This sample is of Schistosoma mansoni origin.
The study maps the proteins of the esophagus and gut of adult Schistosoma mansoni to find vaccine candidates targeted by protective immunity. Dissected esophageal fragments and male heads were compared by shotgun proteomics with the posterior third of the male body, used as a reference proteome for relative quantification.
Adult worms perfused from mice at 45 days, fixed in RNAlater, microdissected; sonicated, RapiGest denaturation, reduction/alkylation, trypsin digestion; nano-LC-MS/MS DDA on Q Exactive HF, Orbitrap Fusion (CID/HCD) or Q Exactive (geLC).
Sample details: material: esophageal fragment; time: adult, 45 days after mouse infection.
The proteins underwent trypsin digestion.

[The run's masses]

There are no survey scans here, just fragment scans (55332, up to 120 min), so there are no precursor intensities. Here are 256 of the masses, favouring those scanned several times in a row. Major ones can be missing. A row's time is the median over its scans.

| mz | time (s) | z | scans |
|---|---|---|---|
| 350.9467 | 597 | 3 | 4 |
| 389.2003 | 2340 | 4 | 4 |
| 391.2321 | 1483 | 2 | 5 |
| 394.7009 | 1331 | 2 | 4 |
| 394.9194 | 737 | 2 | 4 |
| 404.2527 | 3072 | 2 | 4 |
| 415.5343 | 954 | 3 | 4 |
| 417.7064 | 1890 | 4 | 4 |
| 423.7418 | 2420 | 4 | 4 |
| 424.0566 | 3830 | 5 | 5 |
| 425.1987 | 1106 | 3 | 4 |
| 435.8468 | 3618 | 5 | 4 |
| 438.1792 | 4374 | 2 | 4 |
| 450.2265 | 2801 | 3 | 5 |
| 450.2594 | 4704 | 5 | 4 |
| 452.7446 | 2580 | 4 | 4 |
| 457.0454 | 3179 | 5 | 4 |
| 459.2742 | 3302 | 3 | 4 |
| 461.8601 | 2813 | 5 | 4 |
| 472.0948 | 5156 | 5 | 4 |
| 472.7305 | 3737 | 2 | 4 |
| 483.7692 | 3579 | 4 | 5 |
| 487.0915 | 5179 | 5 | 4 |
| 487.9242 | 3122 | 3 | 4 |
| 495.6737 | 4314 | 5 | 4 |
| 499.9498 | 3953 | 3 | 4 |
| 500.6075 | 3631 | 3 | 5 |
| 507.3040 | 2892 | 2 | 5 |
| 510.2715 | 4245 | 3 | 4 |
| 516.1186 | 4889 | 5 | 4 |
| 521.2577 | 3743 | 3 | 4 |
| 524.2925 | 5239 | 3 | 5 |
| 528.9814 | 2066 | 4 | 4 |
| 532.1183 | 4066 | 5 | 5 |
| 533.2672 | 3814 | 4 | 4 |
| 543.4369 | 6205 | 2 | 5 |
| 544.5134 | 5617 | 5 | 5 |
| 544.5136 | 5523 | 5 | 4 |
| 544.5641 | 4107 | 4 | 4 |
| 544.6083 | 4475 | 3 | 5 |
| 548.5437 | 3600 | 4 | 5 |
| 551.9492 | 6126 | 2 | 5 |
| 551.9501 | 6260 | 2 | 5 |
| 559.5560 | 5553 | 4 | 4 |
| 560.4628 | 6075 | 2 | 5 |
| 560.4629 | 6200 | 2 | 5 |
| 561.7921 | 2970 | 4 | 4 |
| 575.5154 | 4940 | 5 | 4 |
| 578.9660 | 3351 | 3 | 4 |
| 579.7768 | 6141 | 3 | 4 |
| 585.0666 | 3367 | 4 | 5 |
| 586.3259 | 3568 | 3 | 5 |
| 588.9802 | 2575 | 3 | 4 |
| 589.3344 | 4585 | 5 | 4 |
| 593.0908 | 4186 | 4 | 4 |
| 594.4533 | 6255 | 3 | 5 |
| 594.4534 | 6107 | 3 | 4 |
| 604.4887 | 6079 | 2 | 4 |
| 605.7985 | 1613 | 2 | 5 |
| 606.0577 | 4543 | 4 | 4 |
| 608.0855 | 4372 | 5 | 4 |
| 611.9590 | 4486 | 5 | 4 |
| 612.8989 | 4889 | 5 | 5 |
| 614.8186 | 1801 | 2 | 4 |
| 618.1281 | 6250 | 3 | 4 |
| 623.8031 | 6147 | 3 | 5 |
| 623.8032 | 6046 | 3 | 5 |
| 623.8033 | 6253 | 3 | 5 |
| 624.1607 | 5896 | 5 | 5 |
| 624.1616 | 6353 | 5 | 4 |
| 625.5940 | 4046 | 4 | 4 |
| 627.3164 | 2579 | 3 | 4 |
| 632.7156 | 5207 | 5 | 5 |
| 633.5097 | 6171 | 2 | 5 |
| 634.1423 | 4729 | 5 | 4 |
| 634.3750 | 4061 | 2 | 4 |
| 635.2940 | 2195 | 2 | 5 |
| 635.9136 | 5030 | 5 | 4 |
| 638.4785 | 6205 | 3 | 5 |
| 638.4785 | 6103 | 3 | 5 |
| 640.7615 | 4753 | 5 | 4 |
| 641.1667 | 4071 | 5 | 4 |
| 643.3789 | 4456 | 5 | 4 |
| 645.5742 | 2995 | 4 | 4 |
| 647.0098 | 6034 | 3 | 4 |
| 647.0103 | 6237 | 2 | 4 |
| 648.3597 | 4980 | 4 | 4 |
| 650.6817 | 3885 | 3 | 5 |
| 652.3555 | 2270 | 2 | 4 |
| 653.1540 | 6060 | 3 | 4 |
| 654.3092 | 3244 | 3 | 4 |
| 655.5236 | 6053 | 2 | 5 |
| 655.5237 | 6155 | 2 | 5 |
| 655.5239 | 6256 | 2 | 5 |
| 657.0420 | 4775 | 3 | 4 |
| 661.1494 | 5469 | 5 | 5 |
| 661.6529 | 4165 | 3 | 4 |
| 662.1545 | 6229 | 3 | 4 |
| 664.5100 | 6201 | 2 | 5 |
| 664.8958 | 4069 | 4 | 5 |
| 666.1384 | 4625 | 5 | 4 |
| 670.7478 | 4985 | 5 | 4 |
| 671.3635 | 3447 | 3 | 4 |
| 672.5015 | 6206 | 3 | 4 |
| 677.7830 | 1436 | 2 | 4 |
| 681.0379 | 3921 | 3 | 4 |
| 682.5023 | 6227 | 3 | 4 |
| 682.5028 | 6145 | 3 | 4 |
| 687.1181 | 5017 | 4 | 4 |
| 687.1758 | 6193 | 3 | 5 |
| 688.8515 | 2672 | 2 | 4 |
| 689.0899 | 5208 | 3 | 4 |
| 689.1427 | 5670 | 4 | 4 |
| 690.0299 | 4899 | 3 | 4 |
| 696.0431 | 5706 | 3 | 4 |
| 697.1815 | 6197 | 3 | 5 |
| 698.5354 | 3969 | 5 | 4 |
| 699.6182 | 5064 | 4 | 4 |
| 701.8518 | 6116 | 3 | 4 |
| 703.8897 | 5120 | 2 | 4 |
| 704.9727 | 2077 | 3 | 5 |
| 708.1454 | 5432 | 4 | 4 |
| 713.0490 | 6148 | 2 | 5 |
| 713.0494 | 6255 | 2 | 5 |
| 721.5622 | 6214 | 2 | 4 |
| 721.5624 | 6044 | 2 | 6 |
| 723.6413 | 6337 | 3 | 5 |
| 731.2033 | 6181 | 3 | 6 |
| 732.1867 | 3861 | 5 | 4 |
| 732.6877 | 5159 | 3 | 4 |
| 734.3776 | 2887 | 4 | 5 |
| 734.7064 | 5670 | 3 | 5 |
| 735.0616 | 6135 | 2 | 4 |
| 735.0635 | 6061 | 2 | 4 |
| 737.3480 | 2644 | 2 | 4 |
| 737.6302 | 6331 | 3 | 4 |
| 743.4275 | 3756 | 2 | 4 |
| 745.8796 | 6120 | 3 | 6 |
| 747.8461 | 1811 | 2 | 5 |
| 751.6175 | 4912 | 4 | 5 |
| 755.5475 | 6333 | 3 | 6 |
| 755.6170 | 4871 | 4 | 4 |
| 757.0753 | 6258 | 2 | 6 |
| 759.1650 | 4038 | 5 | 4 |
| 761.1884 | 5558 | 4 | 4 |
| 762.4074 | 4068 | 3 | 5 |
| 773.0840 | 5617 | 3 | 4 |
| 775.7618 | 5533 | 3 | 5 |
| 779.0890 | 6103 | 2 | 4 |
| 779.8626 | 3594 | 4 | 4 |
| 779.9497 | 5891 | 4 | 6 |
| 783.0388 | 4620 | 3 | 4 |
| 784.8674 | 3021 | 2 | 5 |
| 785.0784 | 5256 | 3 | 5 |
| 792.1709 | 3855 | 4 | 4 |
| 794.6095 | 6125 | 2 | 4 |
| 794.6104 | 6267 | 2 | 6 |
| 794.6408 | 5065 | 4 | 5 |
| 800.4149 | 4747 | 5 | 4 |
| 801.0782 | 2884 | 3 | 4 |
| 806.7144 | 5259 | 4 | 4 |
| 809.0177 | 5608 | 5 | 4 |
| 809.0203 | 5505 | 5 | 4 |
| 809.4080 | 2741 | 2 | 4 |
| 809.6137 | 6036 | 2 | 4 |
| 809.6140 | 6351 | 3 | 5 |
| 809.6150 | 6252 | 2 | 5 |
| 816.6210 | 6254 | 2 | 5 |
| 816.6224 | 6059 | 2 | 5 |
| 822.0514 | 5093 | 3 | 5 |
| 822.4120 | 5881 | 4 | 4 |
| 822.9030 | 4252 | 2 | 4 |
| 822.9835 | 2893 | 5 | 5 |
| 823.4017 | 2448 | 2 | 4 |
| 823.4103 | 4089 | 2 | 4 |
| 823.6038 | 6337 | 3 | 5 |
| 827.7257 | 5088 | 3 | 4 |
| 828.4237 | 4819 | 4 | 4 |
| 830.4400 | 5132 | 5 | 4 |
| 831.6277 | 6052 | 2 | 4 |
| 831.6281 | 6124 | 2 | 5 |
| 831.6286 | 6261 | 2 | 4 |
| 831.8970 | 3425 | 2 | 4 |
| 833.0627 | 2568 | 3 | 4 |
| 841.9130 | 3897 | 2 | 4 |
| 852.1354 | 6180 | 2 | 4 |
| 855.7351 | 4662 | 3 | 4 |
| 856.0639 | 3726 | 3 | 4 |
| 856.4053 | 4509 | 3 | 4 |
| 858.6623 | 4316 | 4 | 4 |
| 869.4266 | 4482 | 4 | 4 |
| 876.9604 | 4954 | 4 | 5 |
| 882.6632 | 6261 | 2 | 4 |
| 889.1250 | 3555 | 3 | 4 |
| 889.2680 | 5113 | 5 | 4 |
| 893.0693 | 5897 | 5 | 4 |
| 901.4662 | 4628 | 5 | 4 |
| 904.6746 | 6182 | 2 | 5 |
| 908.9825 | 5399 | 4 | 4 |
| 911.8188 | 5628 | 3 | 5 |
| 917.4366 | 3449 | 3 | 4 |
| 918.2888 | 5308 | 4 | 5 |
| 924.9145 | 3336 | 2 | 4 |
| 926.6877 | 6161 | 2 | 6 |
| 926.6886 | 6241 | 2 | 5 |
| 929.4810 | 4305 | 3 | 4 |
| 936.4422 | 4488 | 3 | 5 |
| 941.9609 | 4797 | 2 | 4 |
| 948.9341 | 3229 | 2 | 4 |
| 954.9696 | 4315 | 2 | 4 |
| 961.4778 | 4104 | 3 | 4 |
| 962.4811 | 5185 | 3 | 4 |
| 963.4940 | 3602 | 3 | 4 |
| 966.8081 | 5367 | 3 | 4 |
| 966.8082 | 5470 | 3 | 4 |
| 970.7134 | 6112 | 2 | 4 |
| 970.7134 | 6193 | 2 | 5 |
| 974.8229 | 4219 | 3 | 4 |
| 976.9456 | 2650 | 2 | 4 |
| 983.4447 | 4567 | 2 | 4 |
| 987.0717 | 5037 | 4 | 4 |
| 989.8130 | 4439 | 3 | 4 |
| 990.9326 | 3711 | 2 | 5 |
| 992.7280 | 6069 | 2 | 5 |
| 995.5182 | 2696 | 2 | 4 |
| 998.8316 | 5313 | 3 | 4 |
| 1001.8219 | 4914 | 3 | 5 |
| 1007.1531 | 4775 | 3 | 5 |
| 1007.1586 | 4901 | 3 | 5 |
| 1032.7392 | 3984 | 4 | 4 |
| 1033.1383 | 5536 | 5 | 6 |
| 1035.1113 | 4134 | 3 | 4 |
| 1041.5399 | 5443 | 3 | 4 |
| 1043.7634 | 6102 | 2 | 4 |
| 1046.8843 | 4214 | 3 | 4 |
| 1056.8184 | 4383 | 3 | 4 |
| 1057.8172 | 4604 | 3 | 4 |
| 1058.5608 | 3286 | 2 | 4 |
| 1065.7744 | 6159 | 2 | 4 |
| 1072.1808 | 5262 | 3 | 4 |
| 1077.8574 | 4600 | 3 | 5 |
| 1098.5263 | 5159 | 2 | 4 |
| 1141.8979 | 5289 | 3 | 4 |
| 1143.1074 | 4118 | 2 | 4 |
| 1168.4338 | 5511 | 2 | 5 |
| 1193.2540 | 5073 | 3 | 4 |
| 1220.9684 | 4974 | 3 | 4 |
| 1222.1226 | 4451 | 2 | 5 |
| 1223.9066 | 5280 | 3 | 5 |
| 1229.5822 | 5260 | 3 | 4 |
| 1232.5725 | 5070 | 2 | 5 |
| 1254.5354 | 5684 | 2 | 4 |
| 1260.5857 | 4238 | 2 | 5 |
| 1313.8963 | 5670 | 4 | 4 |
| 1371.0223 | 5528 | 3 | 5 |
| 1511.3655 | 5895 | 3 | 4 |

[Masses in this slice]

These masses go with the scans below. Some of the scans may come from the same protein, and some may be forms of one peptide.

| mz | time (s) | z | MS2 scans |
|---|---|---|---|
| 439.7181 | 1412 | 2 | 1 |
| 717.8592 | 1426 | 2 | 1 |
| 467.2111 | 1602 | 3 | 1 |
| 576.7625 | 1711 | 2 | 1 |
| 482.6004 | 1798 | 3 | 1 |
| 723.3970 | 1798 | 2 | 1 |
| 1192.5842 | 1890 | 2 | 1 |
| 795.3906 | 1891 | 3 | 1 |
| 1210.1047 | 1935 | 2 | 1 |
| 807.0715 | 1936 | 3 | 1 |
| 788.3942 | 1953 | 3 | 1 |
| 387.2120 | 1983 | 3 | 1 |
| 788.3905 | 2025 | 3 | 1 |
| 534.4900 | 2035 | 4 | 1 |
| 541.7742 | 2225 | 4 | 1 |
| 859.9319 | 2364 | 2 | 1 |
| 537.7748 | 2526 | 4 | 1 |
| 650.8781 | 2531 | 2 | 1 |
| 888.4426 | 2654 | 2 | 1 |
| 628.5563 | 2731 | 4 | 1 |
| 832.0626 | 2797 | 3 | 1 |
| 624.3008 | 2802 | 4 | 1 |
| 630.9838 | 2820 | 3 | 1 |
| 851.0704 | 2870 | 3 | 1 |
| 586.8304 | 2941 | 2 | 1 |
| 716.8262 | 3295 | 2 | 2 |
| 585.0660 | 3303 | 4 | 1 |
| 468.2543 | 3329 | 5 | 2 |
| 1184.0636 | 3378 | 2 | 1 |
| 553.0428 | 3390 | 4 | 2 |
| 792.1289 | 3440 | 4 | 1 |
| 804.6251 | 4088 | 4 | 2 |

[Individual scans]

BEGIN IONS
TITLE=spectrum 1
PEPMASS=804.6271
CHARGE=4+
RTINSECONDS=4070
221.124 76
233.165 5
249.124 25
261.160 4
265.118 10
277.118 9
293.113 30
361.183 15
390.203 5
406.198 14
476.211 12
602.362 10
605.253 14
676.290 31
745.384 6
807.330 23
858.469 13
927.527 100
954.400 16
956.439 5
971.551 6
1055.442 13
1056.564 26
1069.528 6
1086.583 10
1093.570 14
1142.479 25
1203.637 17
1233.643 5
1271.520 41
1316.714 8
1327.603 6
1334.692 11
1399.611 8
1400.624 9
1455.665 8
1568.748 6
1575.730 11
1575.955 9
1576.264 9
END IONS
Fragment ions: 361.183: y3 +ADR | 476.211: y4 +D | 605.253: y5 +E | 676.290: y6 +A | 807.330: y7 +M | 954.400: y8 +F | 1055.442: y9 +T | 1142.479: y10 +S | 1271.520: y11 +E | 1399.611: y12 +K | 249.124: b2 +TF | 1575.730: b13 | 1400.624: y12+i
First choice: TFADEERINQLEEQLKESTFMAEDADR, probability 0.90

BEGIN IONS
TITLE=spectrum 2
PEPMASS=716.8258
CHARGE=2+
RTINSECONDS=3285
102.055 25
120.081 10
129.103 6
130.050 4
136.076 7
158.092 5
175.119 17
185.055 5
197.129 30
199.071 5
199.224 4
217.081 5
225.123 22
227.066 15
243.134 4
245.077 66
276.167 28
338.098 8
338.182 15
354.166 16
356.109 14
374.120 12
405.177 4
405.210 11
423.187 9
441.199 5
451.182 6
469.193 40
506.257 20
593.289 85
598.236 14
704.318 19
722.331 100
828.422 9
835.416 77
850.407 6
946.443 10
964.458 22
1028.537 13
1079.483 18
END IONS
Fragment ions: 175.119: y1 +R | 276.167: y2 +T | 405.210: y3 +E | 506.257: y4 +T | 593.289: y5 +S | 722.331: y6 +E | 835.416: y7 +L | 964.458: y8 +E | 1079.483: y9 +D | 225.123: b2 +[Gln->pyro-Glu]-QL | 354.166: b3 +E | 469.193: b4 +D | 598.236: b5 +E | 158.092: y1-NH3 | 704.318: y6-H2O | 946.443: y8-H2O | 451.182: b4-H2O | 197.129: a2 | 441.199: a4 | 199.071: int ES-H2O | 217.081: int ES | 227.066: int ED-H2O | 243.134: int LE | 245.077: int ED | 356.109: int EDE-H2O | 374.120: int EDE | 102.055: imm(E)
First choice: [Gln->pyro-Glu]-QLEDELESTETR, probability 0.99

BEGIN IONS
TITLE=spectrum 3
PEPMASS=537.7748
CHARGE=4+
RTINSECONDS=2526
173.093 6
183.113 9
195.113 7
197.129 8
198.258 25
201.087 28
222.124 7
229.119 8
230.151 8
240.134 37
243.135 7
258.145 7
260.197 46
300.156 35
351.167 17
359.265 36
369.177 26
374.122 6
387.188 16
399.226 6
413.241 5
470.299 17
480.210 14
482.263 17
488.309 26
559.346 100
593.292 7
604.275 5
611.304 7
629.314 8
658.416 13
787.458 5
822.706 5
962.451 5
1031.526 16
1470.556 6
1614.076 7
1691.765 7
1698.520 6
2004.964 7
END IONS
Fragment ions: 260.197: y2 +LK | 359.265: y3 +V | 488.309: y4 +E | 559.346: y5 +A | 658.416: y6 +V | 787.458: y7 +E | 1031.526: y9 +DE | 258.145: b2 +EK | 387.188: b3 +E | 629.314: b5 +LE | 470.299: y4-H2O | 240.134: b2-H2O | 369.177: b3-H2O | 482.263: b4-H2O | 611.304: b5-H2O | 230.151: a2 | 173.093: int AE-CO | 201.087: int AE | 229.119: int EV | 243.135: int EL | 300.156: int EVA | 374.122: int DEE | 399.226: int VAEV | 413.241: int AEVL
First choice: EKELEMQTKDEEVAEVLK, probability 0.99

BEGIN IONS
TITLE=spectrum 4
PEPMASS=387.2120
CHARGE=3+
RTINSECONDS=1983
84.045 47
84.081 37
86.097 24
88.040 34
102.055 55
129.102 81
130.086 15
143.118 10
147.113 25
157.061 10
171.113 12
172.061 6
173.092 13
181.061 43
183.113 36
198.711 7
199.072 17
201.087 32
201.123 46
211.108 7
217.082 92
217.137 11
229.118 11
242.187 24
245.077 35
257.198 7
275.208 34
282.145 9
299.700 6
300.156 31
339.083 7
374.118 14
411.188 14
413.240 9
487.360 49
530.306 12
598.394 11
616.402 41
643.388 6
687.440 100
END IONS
Fragment ions: 147.113: y1 +K | 275.208: y2 +K | 487.360: y4 +VL | 616.402: y5 +E | 687.440: y6 +A | 245.077: b2 +DE | 374.118: b3 +E | 129.102: y1-H2O | 130.086: y1-NH3 | 257.198: y2-H2O | 598.394: y5-H2O | 299.700: y5-H2O²⁺ | 88.040: a1 | 217.082: a2 | 143.118: int VA-CO | 171.113: int VA | 173.092: int AE-CO | 201.087: int AE | 201.123: int EV-CO | 211.108: int EV-H2O | 229.118: int EV | 242.187: int LK | 282.145: int EVA-H2O | 300.156: int EVA | 413.240: int AEVL | 84.045: imm(E-H2O) | 84.081: imm(K-NH3) | 86.097: imm(L/I) | 102.055: imm(E)
First choice: DEEVAEVLKK, probability 0.99

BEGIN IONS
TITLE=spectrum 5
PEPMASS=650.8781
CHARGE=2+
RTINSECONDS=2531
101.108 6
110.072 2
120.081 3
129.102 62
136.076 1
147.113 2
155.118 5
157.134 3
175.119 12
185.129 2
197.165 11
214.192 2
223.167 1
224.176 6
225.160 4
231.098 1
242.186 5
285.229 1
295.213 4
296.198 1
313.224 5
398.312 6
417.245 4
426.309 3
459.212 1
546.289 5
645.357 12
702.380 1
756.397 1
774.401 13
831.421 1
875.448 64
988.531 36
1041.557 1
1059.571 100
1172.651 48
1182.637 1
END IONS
Fragment ions: 175.119: y1 +R | 417.245: y3 +LE | 546.289: y4 +E | 645.357: y5 +V | 774.401: y6 +E | 875.448: y7 +T | 988.531: y8 +I | 1059.571: y9 +A | 1172.651: y10 +L | 242.186: b2 +KL | 313.224: b3 +A | 426.309: b4 +I | 756.397: y6-H2O | 1041.557: y9-H2O | 224.176: b2-H2O | 225.160: b2-NH3 | 295.213: b3-H2O | 296.198: b3-NH3 | 101.108: a1 | 214.192: a2 | 285.229: a3 | 398.312: a4 | 157.134: int LA-CO | 185.129: int LA | 231.098: int TE | 459.212: int TEVE
First choice: KLAITEVELER, probability 0.99

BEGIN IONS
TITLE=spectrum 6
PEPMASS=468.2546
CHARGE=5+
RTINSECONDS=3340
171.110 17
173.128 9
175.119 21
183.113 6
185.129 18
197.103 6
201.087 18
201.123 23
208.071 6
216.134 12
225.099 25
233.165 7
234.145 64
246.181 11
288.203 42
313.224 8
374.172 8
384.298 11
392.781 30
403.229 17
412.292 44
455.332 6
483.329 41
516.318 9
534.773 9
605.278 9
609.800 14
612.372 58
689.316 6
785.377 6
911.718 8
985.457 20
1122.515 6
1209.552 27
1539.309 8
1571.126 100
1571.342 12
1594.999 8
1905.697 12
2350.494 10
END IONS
Fragment ions: 234.145: y2 +SK | 609.800: y11²⁺ | 313.224: b3 +KLA | 412.292: b4 +V | 483.329: b5 +A | 612.372: b6 +E | 216.134: y2-H2O | 233.165: b5-H2O²⁺ | 384.298: a4 | 455.332: a5
First choice: KLAVAEVALSHAEDRIEAAESK, probability 0.90

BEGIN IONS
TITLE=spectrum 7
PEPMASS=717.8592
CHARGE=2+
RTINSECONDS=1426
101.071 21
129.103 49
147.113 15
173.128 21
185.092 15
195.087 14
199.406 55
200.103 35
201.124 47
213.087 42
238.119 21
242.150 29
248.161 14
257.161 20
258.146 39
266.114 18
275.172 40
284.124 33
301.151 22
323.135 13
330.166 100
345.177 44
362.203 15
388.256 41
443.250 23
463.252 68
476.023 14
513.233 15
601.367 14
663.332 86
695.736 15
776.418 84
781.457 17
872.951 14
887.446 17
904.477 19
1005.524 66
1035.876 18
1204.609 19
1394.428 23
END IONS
Fragment ions: 147.113: y1 +K | 248.161: y2 +T | 362.203: y3 +N | 463.252: y4 +T | 663.332: y6 +AE | 776.418: y7 +L | 904.477: y8 +Q | 1005.524: y9 +T | 1204.609: y11 +AQ | 129.103: y1-H2O | 345.177: y3-NH3 | 887.446: y8-NH3 | 213.087: b2-H2O | 284.124: b3-H2O | 513.233: b5-H2O | 200.103: int AQ | 242.150: int QL | 301.151: int TAQ | 101.071: imm(Q)
First choice: ETAQTQLAETNTK, probability 0.99

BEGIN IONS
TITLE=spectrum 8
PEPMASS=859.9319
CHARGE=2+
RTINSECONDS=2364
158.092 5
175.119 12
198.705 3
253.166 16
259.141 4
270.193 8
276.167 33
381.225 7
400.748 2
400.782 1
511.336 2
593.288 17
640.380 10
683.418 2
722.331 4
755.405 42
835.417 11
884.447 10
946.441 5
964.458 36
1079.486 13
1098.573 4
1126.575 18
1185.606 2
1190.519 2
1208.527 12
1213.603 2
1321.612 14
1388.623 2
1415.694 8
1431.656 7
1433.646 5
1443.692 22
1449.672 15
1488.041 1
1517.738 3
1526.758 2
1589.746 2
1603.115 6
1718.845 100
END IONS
Compared with scan 2, this peptide measures about 286.21 Da heavier. The peaks in common include scan 2's y1, y2, y5, y6, y7, y8 and y9. Moved by the same mass: that scan's b2 to 511.336 (b4 here), b3 to 640.380 (b5 here), b4 to 755.405 (b6 here), b5 to 884.447 (b7 here).
Fragment ions: 175.119: y1 +R | 276.167: y2 +T | 593.288: y5 +STE | 722.331: y6 +E | 835.417: y7 +L | 964.458: y8 +E | 1079.486: y9 +D | 1208.527: y10 +E | 1321.612: y11 +L | 1449.672: y12 +Q | 270.193: b2 +IR | 511.336: b4 +QL | 640.380: b5 +E | 755.405: b6 +D | 884.447: b7 +E | 1126.575: b9 +LE | 1213.603: b10 +S | 1443.692: b12 +TE | 158.092: y1-NH3 | 259.141: y2-NH3 | 946.441: y8-H2O | 1190.519: y10-H2O | 1431.656: y12-H2O | 253.166: b2-NH3 | 381.225: b3-NH3 | 1098.573: a9 | 1185.606: a10 | 1415.694: a12 | 1718.845: precursor
First choice: IRQLEDELESTETR, probability 0.99

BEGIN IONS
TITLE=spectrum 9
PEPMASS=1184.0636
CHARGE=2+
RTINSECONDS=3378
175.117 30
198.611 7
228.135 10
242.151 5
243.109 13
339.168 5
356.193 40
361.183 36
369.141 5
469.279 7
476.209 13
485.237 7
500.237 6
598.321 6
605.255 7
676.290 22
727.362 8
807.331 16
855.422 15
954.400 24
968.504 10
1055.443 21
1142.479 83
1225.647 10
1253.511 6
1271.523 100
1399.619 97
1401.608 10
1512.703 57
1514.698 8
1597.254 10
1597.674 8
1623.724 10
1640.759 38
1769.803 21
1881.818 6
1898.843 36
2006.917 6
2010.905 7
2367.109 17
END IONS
Against scan 1, the neutral mass is about 848.37 Da lighter. Shared peaks include scan 1's y5, y6, y7, y8, y9, y10, y11 and y12. Moved by the same mass: that scan's b13 to 727.362 (b6 here).
Fragment ions: 175.117: y1 +R | 361.183: y3 +AD | 476.209: y4 +D | 605.255: y5 +E | 676.290: y6 +A | 807.331: y7 +M | 954.400: y8 +F | 1055.443: y9 +T | 1142.479: y10 +S | 1271.523: y11 +E | 1399.619: y12 +K | 1512.703: y13 +L | 1640.759: y14 +Q | 1769.803: y15 +E | 1898.843: y16 +E | 228.135: b2 +IN | 356.193: b3 +Q | 469.279: b4 +L | 598.321: b5 +E | 727.362: b6 +E | 855.422: b7 +Q | 968.504: b8 +L | 1225.647: b10 +KE | 1253.511: y11-H2O | 1623.724: y14-NH3 | 1881.818: y16-NH3 | 339.168: b3-NH3 | 2367.109: precursor | 242.151: int QL | 243.109: int NQ | 485.237: int NQLE | 500.237: int QLEE
First choice: INQLEEQLKESTFMAEDADR, probability 0.99

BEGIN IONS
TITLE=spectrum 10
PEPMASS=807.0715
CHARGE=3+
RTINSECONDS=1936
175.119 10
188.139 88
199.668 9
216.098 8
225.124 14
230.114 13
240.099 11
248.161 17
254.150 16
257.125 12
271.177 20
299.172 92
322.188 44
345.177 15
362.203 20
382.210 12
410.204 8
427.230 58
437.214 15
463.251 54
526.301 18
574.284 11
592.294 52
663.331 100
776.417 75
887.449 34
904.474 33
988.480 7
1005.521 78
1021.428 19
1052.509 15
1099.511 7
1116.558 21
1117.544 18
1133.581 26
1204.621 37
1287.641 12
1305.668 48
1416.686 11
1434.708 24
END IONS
Relative to scan 7, this peptide measures about 984.49 Da heavier. Recurring here: scan 7's y2, y3, y4, y6, y7, y8, y9 and y11.
Fragment ions: 248.161: y2 +TK | 362.203: y3 +N | 463.251: y4 +T | 592.294: y5 +E | 663.331: y6 +A | 776.417: y7 +L | 904.474: y8 +Q | 1005.521: y9 +T | 1133.581: y10 +Q | 1204.621: y11 +A | 1305.668: y12 +T | 1434.708: y13 +E | 299.172: b2 +[Carbamidomethyl]-IQ | 427.230: b3 +Q | 526.301: b4 +V | 345.177: y3-NH3 | 574.284: y5-H2O | 887.449: y8-NH3 | 1116.558: y10-NH3 | 1416.686: y13-H2O | 1052.509: y19-NH3²⁺ | 410.204: b3-NH3 | 271.177: a2 | 216.098: int TN | 230.114: int QT | 257.125: int QQ
First choice: [Carbamidomethyl]-IQQVDTDKETAQTQLAETNTK, probability 0.75 / something unlisted, probability 0.25

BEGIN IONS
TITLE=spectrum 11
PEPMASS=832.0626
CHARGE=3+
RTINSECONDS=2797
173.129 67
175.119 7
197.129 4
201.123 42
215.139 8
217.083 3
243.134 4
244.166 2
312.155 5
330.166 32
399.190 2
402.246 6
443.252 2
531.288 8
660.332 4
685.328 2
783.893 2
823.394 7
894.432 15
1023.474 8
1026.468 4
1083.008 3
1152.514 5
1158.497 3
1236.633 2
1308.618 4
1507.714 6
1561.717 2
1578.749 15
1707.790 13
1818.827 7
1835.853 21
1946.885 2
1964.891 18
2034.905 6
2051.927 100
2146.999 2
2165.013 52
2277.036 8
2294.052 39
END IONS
Fragment ions: 175.119: y1 +R | 402.246: y3 +NI | 531.288: y4 +E | 660.332: y5 +E | 823.394: y6 +Y | 894.432: y7 +A | 1023.474: y8 +E | 1152.514: y9 +E | 1308.618: y10 +R | 1507.714: y12 +AQ | 1578.749: y13 +A | 1707.790: y14 +E | 1835.853: y15 +Q | 1964.891: y16 +E | 2051.927: y17 +S | 1026.468: y17²⁺ | 2165.013: y18 +I | 1083.008: y18²⁺ | 2294.052: y19 +E | 201.123: b2 +SL | 330.166: b3 +E | 443.252: b4 +I | 1561.717: y13-NH3 | 1818.827: y15-NH3 | 2034.905: y17-NH3 | 2146.999: y18-H2O | 2277.036: y19-NH3 | 312.155: b3-H2O | 173.129: a2 | 215.139: int LE-CO | 217.083: int SE | 243.134: int LE
First choice: SLEISEQEAAQREEAYEENIR, probability 0.99

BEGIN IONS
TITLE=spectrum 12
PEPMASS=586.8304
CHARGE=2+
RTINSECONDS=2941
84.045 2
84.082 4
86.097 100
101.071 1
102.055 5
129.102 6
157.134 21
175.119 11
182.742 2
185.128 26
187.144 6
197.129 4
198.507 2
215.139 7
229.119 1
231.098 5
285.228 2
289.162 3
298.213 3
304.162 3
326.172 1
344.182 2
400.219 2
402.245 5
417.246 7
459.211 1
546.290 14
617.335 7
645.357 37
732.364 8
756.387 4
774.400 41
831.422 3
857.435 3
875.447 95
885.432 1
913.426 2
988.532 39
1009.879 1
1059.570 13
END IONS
Against scan 5, the neutral mass is about 128.10 Da lighter. Recurring here: that scan's y1, y3, y4, y5, y6, y7, y8 and y9. Moved by the same mass: that scan's b3 to 185.128 (b2 here), b4 to 298.213 (b3 here).
Fragment ions: 175.119: y1 +R | 304.162: y2 +E | 417.246: y3 +L | 546.290: y4 +E | 645.357: y5 +V | 774.400: y6 +E | 875.447: y7 +T | 988.532: y8 +I | 1059.570: y9 +A | 185.128: b2 +LA | 298.213: b3 +I | 400.219: y3-NH3 | 756.387: y6-H2O | 857.435: y7-H2O | 157.134: a2 | 187.144: int IT-CO | 197.129: int IT-H2O | 215.139: int IT | 229.119: int EV | 231.098: int TE | 326.172: int ITE-H2O | 344.182: int ITE | 459.211: int TEVE | 84.045: imm(E-H2O) | 86.097: imm(L/I) | 102.055: imm(E)
First choice: LAITEVELER, probability 0.99

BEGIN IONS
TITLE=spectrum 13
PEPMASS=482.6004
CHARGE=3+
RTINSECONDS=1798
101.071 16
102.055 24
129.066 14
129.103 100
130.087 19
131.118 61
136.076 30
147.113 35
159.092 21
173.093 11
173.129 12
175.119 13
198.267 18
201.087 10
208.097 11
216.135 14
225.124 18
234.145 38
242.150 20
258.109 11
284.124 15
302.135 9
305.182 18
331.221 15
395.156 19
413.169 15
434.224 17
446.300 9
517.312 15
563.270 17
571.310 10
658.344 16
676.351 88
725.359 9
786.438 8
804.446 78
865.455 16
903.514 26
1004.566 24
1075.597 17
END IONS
Fragment ions: 147.113: y1 +K | 234.145: y2 +S | 305.182: y3 +A | 434.224: y4 +E | 563.270: y5 +E | 676.351: y6 +L | 804.446: y7 +K | 903.514: y8 +V | 1004.566: y9 +T | 1075.597: y10 +A | 242.150: b2 +LQ | 571.310: b10²⁺ | 129.103: y1-H2O | 130.087: y1-NH3 | 216.135: y2-H2O | 658.344: y6-H2O | 786.438: y7-H2O | 225.124: b2-NH3 | 173.093: int AT | 201.087: int EA | 258.109: int QE | 284.124: int EAT-H2O | 302.135: int EAT | 101.071: imm(Q) | 102.055: imm(E)
First choice: LQEATVKLEEASK, probability 0.99

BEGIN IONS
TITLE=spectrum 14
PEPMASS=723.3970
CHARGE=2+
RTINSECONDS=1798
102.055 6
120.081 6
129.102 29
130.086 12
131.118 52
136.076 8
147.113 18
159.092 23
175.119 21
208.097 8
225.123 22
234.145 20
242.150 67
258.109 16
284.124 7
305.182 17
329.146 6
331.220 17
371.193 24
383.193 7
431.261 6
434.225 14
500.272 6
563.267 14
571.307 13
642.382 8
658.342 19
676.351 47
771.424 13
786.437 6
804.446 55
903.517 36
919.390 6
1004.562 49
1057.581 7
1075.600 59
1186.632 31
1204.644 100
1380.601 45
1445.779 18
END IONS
Same neutral mass as scan 13, at another charge and at about the same time. The peaks in common include scan 13's y3, y4, y5, y6, y7, y8, y9 and y10.
Fragment ions: 147.113: y1 +K | 234.145: y2 +S | 305.182: y3 +A | 434.225: y4 +E | 563.267: y5 +E | 676.351: y6 +L | 804.446: y7 +K | 903.517: y8 +V | 1004.562: y9 +T | 1075.600: y10 +A | 1204.644: y11 +E | 242.150: b2 +LQ | 371.193: b3 +E | 571.307: b10²⁺ | 129.102: y1-H2O | 130.086: y1-NH3 | 658.342: y6-H2O | 786.437: y7-H2O | 1057.581: y10-H2O | 1186.632: y11-H2O | 225.123: b2-NH3 | 1445.779: precursor | 258.109: int QE | 329.146: int QEA | 500.272: int KLEE | 102.055: imm(E)
First choice: LQEATVKLEEASK, probability 0.99

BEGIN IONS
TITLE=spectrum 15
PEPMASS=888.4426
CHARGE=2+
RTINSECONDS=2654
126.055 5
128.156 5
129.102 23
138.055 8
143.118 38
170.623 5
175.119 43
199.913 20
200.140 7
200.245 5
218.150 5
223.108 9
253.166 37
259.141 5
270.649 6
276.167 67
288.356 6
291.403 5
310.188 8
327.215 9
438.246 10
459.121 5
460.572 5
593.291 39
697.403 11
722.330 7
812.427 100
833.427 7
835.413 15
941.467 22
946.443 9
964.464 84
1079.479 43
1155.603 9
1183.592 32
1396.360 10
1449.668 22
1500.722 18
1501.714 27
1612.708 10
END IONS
Compared with scan 8, the neutral mass is about 57.02 Da heavier. Recurring here: scan 8's y1, y2, y5, y6, y7, y8, y9 and y12. Moved by the same mass: that scan's b2 to 327.215, b5 to 697.403, b6 to 812.427, b7 to 941.467, b9 to 1183.592.
Fragment ions: 175.119: y1 +R | 276.167: y2 +T | 593.291: y5 +STE | 722.330: y6 +E | 835.413: y7 +L | 964.464: y8 +E | 1079.479: y9 +D | 1449.668: y12 +QLE | 327.215: b2 +[Carbamidomethyl]-IR | 697.403: b5 +QLE | 812.427: b6 +D | 941.467: b7 +E | 1183.592: b9 +LE | 1500.722: b12 +STE | 259.141: y2-NH3 | 946.443: y8-H2O | 310.188: b2-NH3 | 438.246: b3-NH3 | 143.118: a1 | 1155.603: a9 | 1501.714: b12+i
First choice: [Carbamidomethyl]-IRQLEDELESTETR, probability 0.75 / something unlisted, probability 0.25

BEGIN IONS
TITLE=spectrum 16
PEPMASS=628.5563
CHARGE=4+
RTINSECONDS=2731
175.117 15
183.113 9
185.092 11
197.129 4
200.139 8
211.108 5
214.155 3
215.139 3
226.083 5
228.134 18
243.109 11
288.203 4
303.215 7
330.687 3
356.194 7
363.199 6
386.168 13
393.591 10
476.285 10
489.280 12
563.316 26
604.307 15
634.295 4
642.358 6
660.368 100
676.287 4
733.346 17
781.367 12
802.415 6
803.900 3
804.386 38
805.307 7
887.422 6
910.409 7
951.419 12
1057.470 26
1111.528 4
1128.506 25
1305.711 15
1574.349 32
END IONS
Compared with scan 9, this peptide measures about 144.08 Da heavier. Recurring here: scan 9's b2 and b3. Moved by the same mass: scan 9's y7 to 951.419 (y8 here).
Fragment ions: 303.215: y2 +RK | 489.280: y4 +AD | 604.307: y5 +D | 733.346: y6 +E | 804.386: y7 +A | 951.419: y8 +M[Oxidation] | 228.134: b2 +IN | 356.194: b3 +Q | 887.422: y8-CH4SO | 211.108: b2-NH3 | 200.139: a2
First choice: INQLEEQLKESTFM[Oxidation]AEDADRK, probability 0.90

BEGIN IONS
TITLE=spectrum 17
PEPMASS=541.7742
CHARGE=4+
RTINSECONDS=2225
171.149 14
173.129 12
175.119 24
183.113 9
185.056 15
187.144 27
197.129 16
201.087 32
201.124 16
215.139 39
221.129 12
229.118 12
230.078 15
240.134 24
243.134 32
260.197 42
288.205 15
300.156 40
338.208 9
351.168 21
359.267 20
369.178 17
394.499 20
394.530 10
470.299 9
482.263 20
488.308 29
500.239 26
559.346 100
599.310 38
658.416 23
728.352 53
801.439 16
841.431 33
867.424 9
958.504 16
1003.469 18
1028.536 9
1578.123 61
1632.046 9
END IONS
Compared with scan 3, the neutral mass is about 16.00 Da heavier. Recurring here: scan 3's y2, y3, y4, y5 and y6.
Fragment ions: 260.197: y2 +LK | 359.267: y3 +V | 488.308: y4 +E | 559.346: y5 +A | 658.416: y6 +V | 470.299: y4-H2O | 240.134: b2-H2O | 369.178: b3-H2O | 482.263: b4-H2O | 300.156: int EVA
First choice: EKELEM[Oxidation]QTKDEEVAEVLK, probability 0.90

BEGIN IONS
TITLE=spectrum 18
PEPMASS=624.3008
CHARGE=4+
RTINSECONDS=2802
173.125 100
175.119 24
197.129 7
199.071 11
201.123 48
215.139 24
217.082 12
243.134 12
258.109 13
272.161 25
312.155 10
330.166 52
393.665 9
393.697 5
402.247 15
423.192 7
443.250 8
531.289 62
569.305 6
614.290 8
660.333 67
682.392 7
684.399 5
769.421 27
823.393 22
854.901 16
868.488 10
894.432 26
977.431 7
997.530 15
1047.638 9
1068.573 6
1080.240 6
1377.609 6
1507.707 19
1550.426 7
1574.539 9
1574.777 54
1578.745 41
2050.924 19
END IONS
Same neutral mass as scan 11, in a different charge state and at about the same time. The peaks in common include that scan's y1, y3, y4, y5, y6, y7, y12 and y13.
Fragment ions: 175.119: y1 +R | 402.247: y3 +NI | 531.289: y4 +E | 660.333: y5 +E | 823.393: y6 +Y | 894.432: y7 +A | 1507.707: y12 | 1578.745: y13 +A | 201.123: b2 +SL | 330.166: b3 +E | 443.250: b4 +I | 312.155: b3-H2O | 199.071: int SE-H2O | 215.139: int LE-CO | 217.082: int SE | 243.134: int LE | 258.109: int EQ
First choice: SLEISEQEAAQREEAYEENIR, probability 0.99
Probably co-isolated: TGLINGSGTAEVSLEVGHK/3 at m/z 623.66, with 272.161: b3 | 569.305: y5 | 682.392: y6 | 769.421: y7 | 868.488: y8 | 997.530: y9 | 1068.573: y10

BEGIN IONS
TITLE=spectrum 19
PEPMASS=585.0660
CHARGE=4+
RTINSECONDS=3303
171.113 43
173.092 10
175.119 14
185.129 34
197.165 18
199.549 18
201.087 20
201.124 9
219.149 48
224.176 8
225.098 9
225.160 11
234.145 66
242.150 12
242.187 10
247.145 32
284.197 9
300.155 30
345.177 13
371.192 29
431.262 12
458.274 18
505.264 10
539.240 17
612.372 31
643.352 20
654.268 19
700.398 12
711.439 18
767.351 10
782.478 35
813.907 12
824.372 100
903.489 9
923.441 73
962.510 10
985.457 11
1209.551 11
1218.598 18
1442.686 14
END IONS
Fragment ions: 234.145: y2 +SK | 505.264: y5 +AAE | 903.489: y8 +RIE | 1218.598: y11 +AED | 1442.686: y13 +SH | 813.907: y15²⁺ +AL | 242.187: b2 +KL | 612.372: b6 | 711.439: b7 +V | 782.478: b8 +A | 345.177: y3-H2O | 173.092: y3-H2O²⁺ | 224.176: b2-H2O | 225.160: b2-NH3 | 242.150: int AVA | 284.197: int LAV | 300.155: int VAE | 371.192: int AVAE
First choice: KLAVAEVALSHAEDRIEAAESK, probability 0.90

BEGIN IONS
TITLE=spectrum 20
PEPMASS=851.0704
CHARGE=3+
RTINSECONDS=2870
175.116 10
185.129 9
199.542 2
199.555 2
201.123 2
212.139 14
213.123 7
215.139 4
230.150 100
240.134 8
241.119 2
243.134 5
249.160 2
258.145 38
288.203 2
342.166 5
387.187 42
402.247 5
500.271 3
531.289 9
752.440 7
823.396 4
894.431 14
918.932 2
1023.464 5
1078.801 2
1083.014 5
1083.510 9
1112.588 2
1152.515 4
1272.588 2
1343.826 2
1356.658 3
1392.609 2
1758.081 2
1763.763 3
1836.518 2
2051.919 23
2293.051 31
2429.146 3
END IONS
Against scan 18, the neutral mass is about 57.02 Da heavier. Recurring here: scan 18's y1, y3, y4, y6 and y7. Shifted by that mass: scan 18's b2 to 258.145, b3 to 387.187, b4 to 500.271.
Fragment ions: 175.116: y1 +R | 288.203: y2 +I | 402.247: y3 +N | 531.289: y4 +E | 823.396: y6 +YE | 894.431: y7 +A | 1023.464: y8 +E | 1152.515: y9 +E | 2051.919: y17 | 1083.014: y18²⁺ +I | 258.145: b2 +[Carbamidomethyl]-SL | 387.187: b3 +E | 500.271: b4 +I | 240.134: b2-H2O | 230.150: a2 | 201.123: int IS | 215.139: int LE-CO | 243.134: int LE | 1083.510: y18²⁺+i
First choice: [Carbamidomethyl]-SLEISEQEAAQREEAYEENIR, probability 0.75 / something unlisted, probability 0.25

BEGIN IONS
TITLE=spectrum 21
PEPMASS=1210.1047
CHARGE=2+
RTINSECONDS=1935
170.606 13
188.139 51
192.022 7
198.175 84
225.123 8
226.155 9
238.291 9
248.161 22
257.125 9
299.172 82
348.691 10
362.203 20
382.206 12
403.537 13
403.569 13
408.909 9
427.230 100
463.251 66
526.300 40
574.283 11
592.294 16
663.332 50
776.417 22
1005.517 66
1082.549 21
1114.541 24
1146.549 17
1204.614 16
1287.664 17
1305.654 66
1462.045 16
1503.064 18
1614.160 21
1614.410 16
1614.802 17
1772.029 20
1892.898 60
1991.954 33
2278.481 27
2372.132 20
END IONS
Relative to scan 7, this peptide measures about 984.49 Da heavier. The peaks in common include that scan's y2, y3, y4, y6, y7, y9 and y11.
Fragment ions: 248.161: y2 +TK | 362.203: y3 +N | 463.251: y4 +T | 592.294: y5 +E | 663.332: y6 +A | 776.417: y7 +L | 1005.517: y9 +TQ | 1204.614: y11 +AQ | 1305.654: y12 +T | 299.172: b2 +[Carbamidomethyl]-IQ | 427.230: b3 +Q | 526.300: b4 +V | 1114.541: b9 | 574.283: y5-H2O | 1287.664: y12-H2O | 257.125: int QQ
First choice: [Carbamidomethyl]-IQQVDTDKETAQTQLAETNTK, probability 0.75 / something unlisted, probability 0.25

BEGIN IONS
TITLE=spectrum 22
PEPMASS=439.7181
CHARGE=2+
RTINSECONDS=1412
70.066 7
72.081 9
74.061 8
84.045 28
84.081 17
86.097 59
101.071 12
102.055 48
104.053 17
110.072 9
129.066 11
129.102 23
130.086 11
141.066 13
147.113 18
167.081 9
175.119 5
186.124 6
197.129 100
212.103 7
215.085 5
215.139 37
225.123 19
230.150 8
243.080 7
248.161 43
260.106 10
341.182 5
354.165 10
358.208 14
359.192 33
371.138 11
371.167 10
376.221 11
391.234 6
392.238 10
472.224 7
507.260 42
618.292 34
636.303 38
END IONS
Fragment ions: 147.113: y1 +K | 248.161: y2 +T | 376.221: y3 +Q | 507.260: y4 +M | 636.303: y5 +E | 129.102: y1-H2O | 130.086: y1-NH3 | 230.150: y2-H2O | 358.208: y3-H2O | 359.192: y3-NH3 | 618.292: y5-H2O | 225.123: b2-H2O | 354.165: b3-H2O | 102.055: a1 | 215.139: a2 | 260.106: int MQ | 74.061: imm(T) | 84.045: imm(E-H2O) | 84.081: imm(K-NH3) | 86.097: imm(L/I) | 101.071: imm(Q) | 104.053: imm(M)
First choice: ELEMQTK, probability 0.99

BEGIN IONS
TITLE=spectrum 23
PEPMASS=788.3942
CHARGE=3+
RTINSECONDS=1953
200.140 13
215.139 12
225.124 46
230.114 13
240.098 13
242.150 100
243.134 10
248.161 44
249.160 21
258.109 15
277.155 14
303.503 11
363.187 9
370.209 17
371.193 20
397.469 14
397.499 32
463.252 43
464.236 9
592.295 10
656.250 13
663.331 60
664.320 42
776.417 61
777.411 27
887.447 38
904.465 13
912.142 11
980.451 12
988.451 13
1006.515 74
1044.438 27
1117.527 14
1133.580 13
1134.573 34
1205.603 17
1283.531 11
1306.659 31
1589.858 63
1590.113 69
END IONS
Fragment ions: 248.161: y2 +TK | 463.252: y4 +TN | 592.295: y5 +E | 663.331: y6 +A | 776.417: y7 +L | 1006.515: y9 +TQ[Deamidated] | 1134.573: y10 +Q | 1205.603: y11 +A | 1306.659: y12 +T | 242.150: b2 +IQ | 370.209: b3 +Q | 887.447: y8-H2O | 225.124: b2-NH3 | 215.139: int Q[Deamidated]L-CO | 230.114: int QT | 243.134: int Q[Deamidated]L
First choice: IQQVDTDKETAQTQ[Deamidated]LAETNTK, probability 0.50 / IQQVDTDKETAQTQLAETN[Deamidated]TK, probability 0.10 / IQQVDTDKETAQ[Deamidated]TQLAETNTK, probability 0.10 / something unlisted, probability 0.30

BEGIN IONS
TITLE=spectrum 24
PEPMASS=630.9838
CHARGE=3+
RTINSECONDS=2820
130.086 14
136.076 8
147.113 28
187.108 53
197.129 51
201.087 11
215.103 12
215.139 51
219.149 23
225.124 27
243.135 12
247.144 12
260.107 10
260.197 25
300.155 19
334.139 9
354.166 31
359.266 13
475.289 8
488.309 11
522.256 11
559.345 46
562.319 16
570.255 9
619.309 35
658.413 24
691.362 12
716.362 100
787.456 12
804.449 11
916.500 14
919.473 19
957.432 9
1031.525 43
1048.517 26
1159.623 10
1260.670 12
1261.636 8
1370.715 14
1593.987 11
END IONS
Against scan 3, the neutral mass is about 257.14 Da lighter. Shared peaks include that scan's y2, y3, y4, y5, y6, y7 and y9.
Fragment ions: 147.113: y1 +K | 260.197: y2 +L | 359.266: y3 +V | 488.309: y4 +E | 559.345: y5 +A | 658.413: y6 +V | 787.456: y7 +E | 916.500: y8 +E | 1031.525: y9 +D | 1159.623: y10 +K | 1260.670: y11 +T | 243.135: b2 +EL | 130.086: y1-NH3 | 1370.715: y12-H2O | 225.124: b2-H2O | 354.166: b3-H2O | 957.432: b8-H2O | 215.139: a2 | 201.087: int AE | 260.107: int MQ | 300.155: int EVA
First choice: ELEMQTKDEEVAEVLK, probability 0.99
Probably co-isolated: DVEDLESSLQK/2 at m/z 631.81, with 215.103: b2 | 475.289: y4 | 562.319: y5 | 691.362: y6 | 804.449: y7 | 919.473: y8 | 1048.517: y9

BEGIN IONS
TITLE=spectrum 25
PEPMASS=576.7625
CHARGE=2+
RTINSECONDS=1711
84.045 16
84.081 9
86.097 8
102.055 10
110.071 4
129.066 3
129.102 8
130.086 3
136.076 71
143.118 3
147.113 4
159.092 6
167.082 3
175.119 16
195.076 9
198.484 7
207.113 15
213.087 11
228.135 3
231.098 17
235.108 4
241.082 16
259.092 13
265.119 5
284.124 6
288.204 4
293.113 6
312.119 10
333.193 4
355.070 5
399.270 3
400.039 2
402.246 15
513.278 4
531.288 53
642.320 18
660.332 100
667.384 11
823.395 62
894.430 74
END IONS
Compared with scan 11, the neutral mass is about 1341.66 Da lighter. Shared peaks include scan 11's y1, y3, y4, y5, y6 and y7.
Fragment ions: 175.119: y1 +R | 288.204: y2 +I | 402.246: y3 +N | 531.288: y4 +E | 660.332: y5 +E | 823.395: y6 +Y | 894.430: y7 +A | 259.092: b2 +EE | 513.278: y4-H2O | 642.320: y5-H2O | 241.082: b2-H2O | 312.119: b3-H2O | 102.055: a1 | 231.098: a2 | 207.113: int AY-CO | 228.135: int NI | 235.108: int AY | 265.119: int YE-CO | 293.113: int YE | 84.045: imm(E-H2O) | 86.097: imm(L/I) | 136.076: imm(Y)
First choice: EEAYEENIR, probability 0.99

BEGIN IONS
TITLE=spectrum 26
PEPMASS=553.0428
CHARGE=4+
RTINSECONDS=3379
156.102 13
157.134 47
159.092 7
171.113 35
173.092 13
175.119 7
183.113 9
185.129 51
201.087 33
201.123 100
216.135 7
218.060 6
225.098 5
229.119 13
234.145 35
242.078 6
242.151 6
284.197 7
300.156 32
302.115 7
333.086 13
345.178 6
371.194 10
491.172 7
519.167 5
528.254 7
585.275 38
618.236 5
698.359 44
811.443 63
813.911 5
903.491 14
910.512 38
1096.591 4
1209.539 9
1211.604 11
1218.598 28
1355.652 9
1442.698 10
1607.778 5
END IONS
Compared with scan 19, this peptide measures about 128.09 Da lighter. Shared peaks include scan 19's y2, y8, y11, y13 and y15²⁺.
Fragment ions: 234.145: y2 +SK | 903.491: y8 | 1218.598: y11 +AED | 1355.652: y12 +H | 1442.698: y13 +S | 813.911: y15²⁺ +AL | 185.129: b2 +LA | 284.197: b3 +V | 216.135: y2-H2O | 345.178: y3-H2O | 173.092: y3-H2O²⁺ | 157.134: a2 | 242.151: int AVA | 300.156: int VAE | 371.194: int AVAE
First choice: LAVAEVALSHAEDRIEAAESK, probability 0.90
Probably co-isolated: DIGC[Carbamidomethyl]DWVILGHSER/3 at m/z 552.93, with 175.119: y1 | 229.119: b2 | 528.254: y4 | 585.275: y5 | 698.359: y6 | 811.443: y7 | 910.512: y8 | 1096.591: y9

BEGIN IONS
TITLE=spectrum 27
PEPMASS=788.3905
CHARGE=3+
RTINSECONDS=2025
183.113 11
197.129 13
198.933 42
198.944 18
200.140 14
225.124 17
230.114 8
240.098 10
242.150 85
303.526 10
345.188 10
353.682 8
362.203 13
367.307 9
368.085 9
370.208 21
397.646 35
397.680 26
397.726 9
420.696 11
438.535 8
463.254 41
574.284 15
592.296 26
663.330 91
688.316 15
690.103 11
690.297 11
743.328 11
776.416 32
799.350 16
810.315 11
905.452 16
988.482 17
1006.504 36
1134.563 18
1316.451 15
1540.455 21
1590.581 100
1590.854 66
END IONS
Against scan 7, this peptide measures about 928.45 Da heavier. Shared peaks include scan 7's y3, y4, y6 and y7.
Fragment ions: 362.203: y3 +NTK | 463.254: y4 +T | 592.296: y5 +E | 663.330: y6 +A | 776.416: y7 +L | 905.452: y8 +Q[Deamidated] | 1006.504: y9 +T | 1134.563: y10 +Q | 242.150: b2 +IQ | 370.208: b3 +Q | 574.284: y5-H2O | 225.124: b2-NH3 | 230.114: int QT
First choice: IQQVDTDKETAQTQ[Deamidated]LAETNTK, probability 0.99

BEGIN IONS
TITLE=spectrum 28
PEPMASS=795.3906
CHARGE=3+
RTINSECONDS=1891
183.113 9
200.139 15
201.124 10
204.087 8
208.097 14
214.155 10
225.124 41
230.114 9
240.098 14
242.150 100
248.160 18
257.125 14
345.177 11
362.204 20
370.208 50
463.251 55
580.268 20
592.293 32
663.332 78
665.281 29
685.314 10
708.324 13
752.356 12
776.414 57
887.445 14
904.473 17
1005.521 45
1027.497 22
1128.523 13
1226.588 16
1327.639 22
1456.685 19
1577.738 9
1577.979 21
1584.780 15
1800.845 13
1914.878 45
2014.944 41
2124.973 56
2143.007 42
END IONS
Fragment ions: -
First choice: no confident match

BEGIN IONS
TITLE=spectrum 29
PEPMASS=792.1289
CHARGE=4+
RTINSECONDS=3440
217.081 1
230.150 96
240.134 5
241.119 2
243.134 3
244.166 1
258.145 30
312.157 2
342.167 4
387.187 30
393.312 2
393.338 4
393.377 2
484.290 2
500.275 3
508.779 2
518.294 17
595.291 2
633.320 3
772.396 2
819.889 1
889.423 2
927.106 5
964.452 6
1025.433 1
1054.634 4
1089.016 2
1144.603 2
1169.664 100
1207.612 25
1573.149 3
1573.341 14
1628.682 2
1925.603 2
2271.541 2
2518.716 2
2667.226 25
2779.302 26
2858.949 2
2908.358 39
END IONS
Fragment ions: 518.294: y4 | 633.320: y5 +D | 508.779: y8²⁺ +NIR | 889.423: y22³⁺ | 2779.302: y23 +I | 927.106: y23³⁺ | 2908.358: y24 +E | 258.145: b2 +[Carbamidomethyl]-SL | 387.187: b3 +E | 500.275: b4 +I | 772.396: y6-NH3 | 240.134: b2-H2O | 230.150: a2 | 217.081: int SE | 243.134: int LE
First choice: [Carbamidomethyl]-SLEISEQEAAQREEAYEENIRDLTER, probability 0.35 / something unlisted, probability 0.65

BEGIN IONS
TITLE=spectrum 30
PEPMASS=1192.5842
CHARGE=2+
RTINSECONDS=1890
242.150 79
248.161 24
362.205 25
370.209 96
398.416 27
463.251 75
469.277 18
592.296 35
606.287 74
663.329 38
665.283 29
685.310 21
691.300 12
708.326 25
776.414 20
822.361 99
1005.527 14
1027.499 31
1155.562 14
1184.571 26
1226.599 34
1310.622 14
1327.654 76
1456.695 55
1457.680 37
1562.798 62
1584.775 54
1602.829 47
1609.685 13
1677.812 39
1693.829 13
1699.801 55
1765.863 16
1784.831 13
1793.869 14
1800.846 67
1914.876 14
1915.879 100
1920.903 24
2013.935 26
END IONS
Fragment ions: -
First choice: none found

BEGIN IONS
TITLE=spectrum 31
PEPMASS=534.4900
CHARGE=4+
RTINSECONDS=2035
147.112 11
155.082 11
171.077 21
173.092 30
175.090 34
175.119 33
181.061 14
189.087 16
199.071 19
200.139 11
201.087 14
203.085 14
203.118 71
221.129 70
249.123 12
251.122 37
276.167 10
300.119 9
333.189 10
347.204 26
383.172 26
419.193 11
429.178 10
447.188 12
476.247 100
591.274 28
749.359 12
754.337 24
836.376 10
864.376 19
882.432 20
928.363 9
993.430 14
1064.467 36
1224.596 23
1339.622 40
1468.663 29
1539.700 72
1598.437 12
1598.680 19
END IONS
Fragment ions: 175.119: y1 +R | 276.167: y2 +T | 347.204: y3 +A | 476.247: y4 +E | 591.274: y5 +D | 754.337: y6 +Y | 882.432: y7 +K | 1224.596: y10 +ADR | 1339.622: y11 +D | 1468.663: y12 +E | 1539.700: y13 +A | 199.071: b2-H2O | 300.119: b3-H2O | 447.188: b4-H2O | 189.087: a2 | 155.082: int AT-H2O | 173.092: int AT | 175.090: int MA-CO | 201.087: int AE | 203.085: int MA | 221.129: int TF-CO | 249.123: int TF
First choice: ESTFMAEDADRKYDEATR, probability 0.99

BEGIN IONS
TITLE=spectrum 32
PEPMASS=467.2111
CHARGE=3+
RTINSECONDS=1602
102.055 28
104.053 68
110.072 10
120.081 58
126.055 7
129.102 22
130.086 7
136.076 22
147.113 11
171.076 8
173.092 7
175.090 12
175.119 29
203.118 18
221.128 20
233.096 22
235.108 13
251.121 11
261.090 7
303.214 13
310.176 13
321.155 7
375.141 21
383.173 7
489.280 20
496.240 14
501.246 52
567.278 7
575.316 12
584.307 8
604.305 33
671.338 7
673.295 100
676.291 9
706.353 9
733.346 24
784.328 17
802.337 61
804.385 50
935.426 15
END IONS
Compared with scan 31, this peptide measures about 735.32 Da lighter. Shifted by that mass: scan 31's y7 to 147.113 (y1 here), y10 to 489.280 (y4 here), y11 to 604.305 (y5 here), y12 to 733.346 (y6 here), y13 to 804.385 (y7 here).
Fragment ions: 147.113: y1 +K | 303.214: y2 +R | 489.280: y4 +AD | 604.305: y5 +D | 733.346: y6 +E | 804.385: y7 +A | 935.426: y8 +M | 129.102: y1-H2O | 130.086: y1-NH3 | 102.055: a1 | 104.053: imm(M) | 120.081: imm(F)
First choice: ESTFMAEDADRK, probability 0.99

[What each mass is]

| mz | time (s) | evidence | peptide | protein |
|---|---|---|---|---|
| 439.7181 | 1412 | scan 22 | ELEMQTK | Tropomyosin-2 (P42638) |
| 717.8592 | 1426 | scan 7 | ETAQTQLAETNTK | Tropomyosin-2 (P42638) |
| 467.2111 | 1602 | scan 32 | ESTFMAEDADRK | Tropomyosin-2 (P42638) |
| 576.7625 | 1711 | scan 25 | EEAYEENIR | Tropomyosin-2 (P42638) |
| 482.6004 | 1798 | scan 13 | LQEATVKLEEASK | Tropomyosin-2 (P42638) |
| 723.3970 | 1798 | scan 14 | LQEATVKLEEASK | Tropomyosin-2 (P42638) |
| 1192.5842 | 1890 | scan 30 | unknown | - |
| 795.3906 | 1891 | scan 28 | unknown | - |
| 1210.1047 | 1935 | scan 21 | [Carbamidomethyl]-IQQVDTDKETAQTQLAETNTK (uncertain) | Tropomyosin-2 (P42638), if the peptide is right |
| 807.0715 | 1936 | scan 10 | [Carbamidomethyl]-IQQVDTDKETAQTQLAETNTK (uncertain) | Tropomyosin-2 (P42638), if the peptide is right |
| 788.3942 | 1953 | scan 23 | IQQVDTDKETAQTQ[Deamidated]LAETNTK (only a guess) | Tropomyosin-2 (P42638), if the peptide is right |
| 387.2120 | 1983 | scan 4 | DEEVAEVLKK | Tropomyosin-2 (P42638) |
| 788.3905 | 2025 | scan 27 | IQQVDTDKETAQTQ[Deamidated]LAETNTK | Tropomyosin-2 (P42638) |
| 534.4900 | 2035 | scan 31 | ESTFMAEDADRKYDEATR | a variant or close relative of Tropomyosin-2 (P42638) |
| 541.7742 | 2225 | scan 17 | EKELEM[Oxidation]QTKDEEVAEVLK | Tropomyosin-2 (P42638) |
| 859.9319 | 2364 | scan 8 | IRQLEDELESTETR | Tropomyosin-2 (P42638) |
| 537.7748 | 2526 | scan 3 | EKELEMQTKDEEVAEVLK | Tropomyosin-2 (P42638) |
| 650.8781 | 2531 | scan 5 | KLAITEVELER | Tropomyosin-2 (P42638) |
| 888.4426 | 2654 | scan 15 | [Carbamidomethyl]-IRQLEDELESTETR (uncertain) | Tropomyosin-2 (P42638), if the peptide is right |
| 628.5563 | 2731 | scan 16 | INQLEEQLKESTFM[Oxidation]AEDADRK | Tropomyosin-2 (P42638) |
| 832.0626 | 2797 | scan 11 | SLEISEQEAAQREEAYEENIR | Tropomyosin-2 (P42638) |
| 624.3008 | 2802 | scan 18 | SLEISEQEAAQREEAYEENIR | Tropomyosin-2 (P42638) |
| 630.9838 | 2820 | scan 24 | ELEMQTKDEEVAEVLK | Tropomyosin-2 (P42638) |
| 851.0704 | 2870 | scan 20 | [Carbamidomethyl]-SLEISEQEAAQREEAYEENIR (uncertain) | Tropomyosin-2 (P42638), if the peptide is right |
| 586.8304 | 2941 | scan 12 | LAITEVELER | Tropomyosin-2 (P42638) |
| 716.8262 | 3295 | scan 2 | [Gln->pyro-Glu]-QLEDELESTETR | Tropomyosin-2 (P42638) |
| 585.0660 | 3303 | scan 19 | KLAVAEVALSHAEDRIEAAESK | a variant or close relative of Tropomyosin-2 (P42638) |
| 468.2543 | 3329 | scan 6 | KLAVAEVALSHAEDRIEAAESK | a variant or close relative of Tropomyosin-2 (P42638) |
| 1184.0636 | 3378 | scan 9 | INQLEEQLKESTFMAEDADR | Tropomyosin-2 (P42638) |
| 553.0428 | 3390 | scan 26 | LAVAEVALSHAEDRIEAAESK | a variant or close relative of Tropomyosin-2 (P42638) |
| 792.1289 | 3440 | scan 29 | [Carbamidomethyl]-SLEISEQEAAQREEAYEENIRDLTER (only a guess) | Tropomyosin-2 (P42638), if the peptide is right |
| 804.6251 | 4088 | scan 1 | TFADEERINQLEEQLKESTFMAEDADR | Tropomyosin-2 (P42638) |

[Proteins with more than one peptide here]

- Scans 1, 2, 3, 4, 5, 6, 7, 8, 9, 11, 12, 13, 14, 16, 17, 18, 19, 22, 24, 25, 26, 27, 31 and 32: 20 peptides of Tropomyosin-2 (P42638) or of its close relatives. Scans 10, 15, 20, 21, 23 and 29 may belong here too.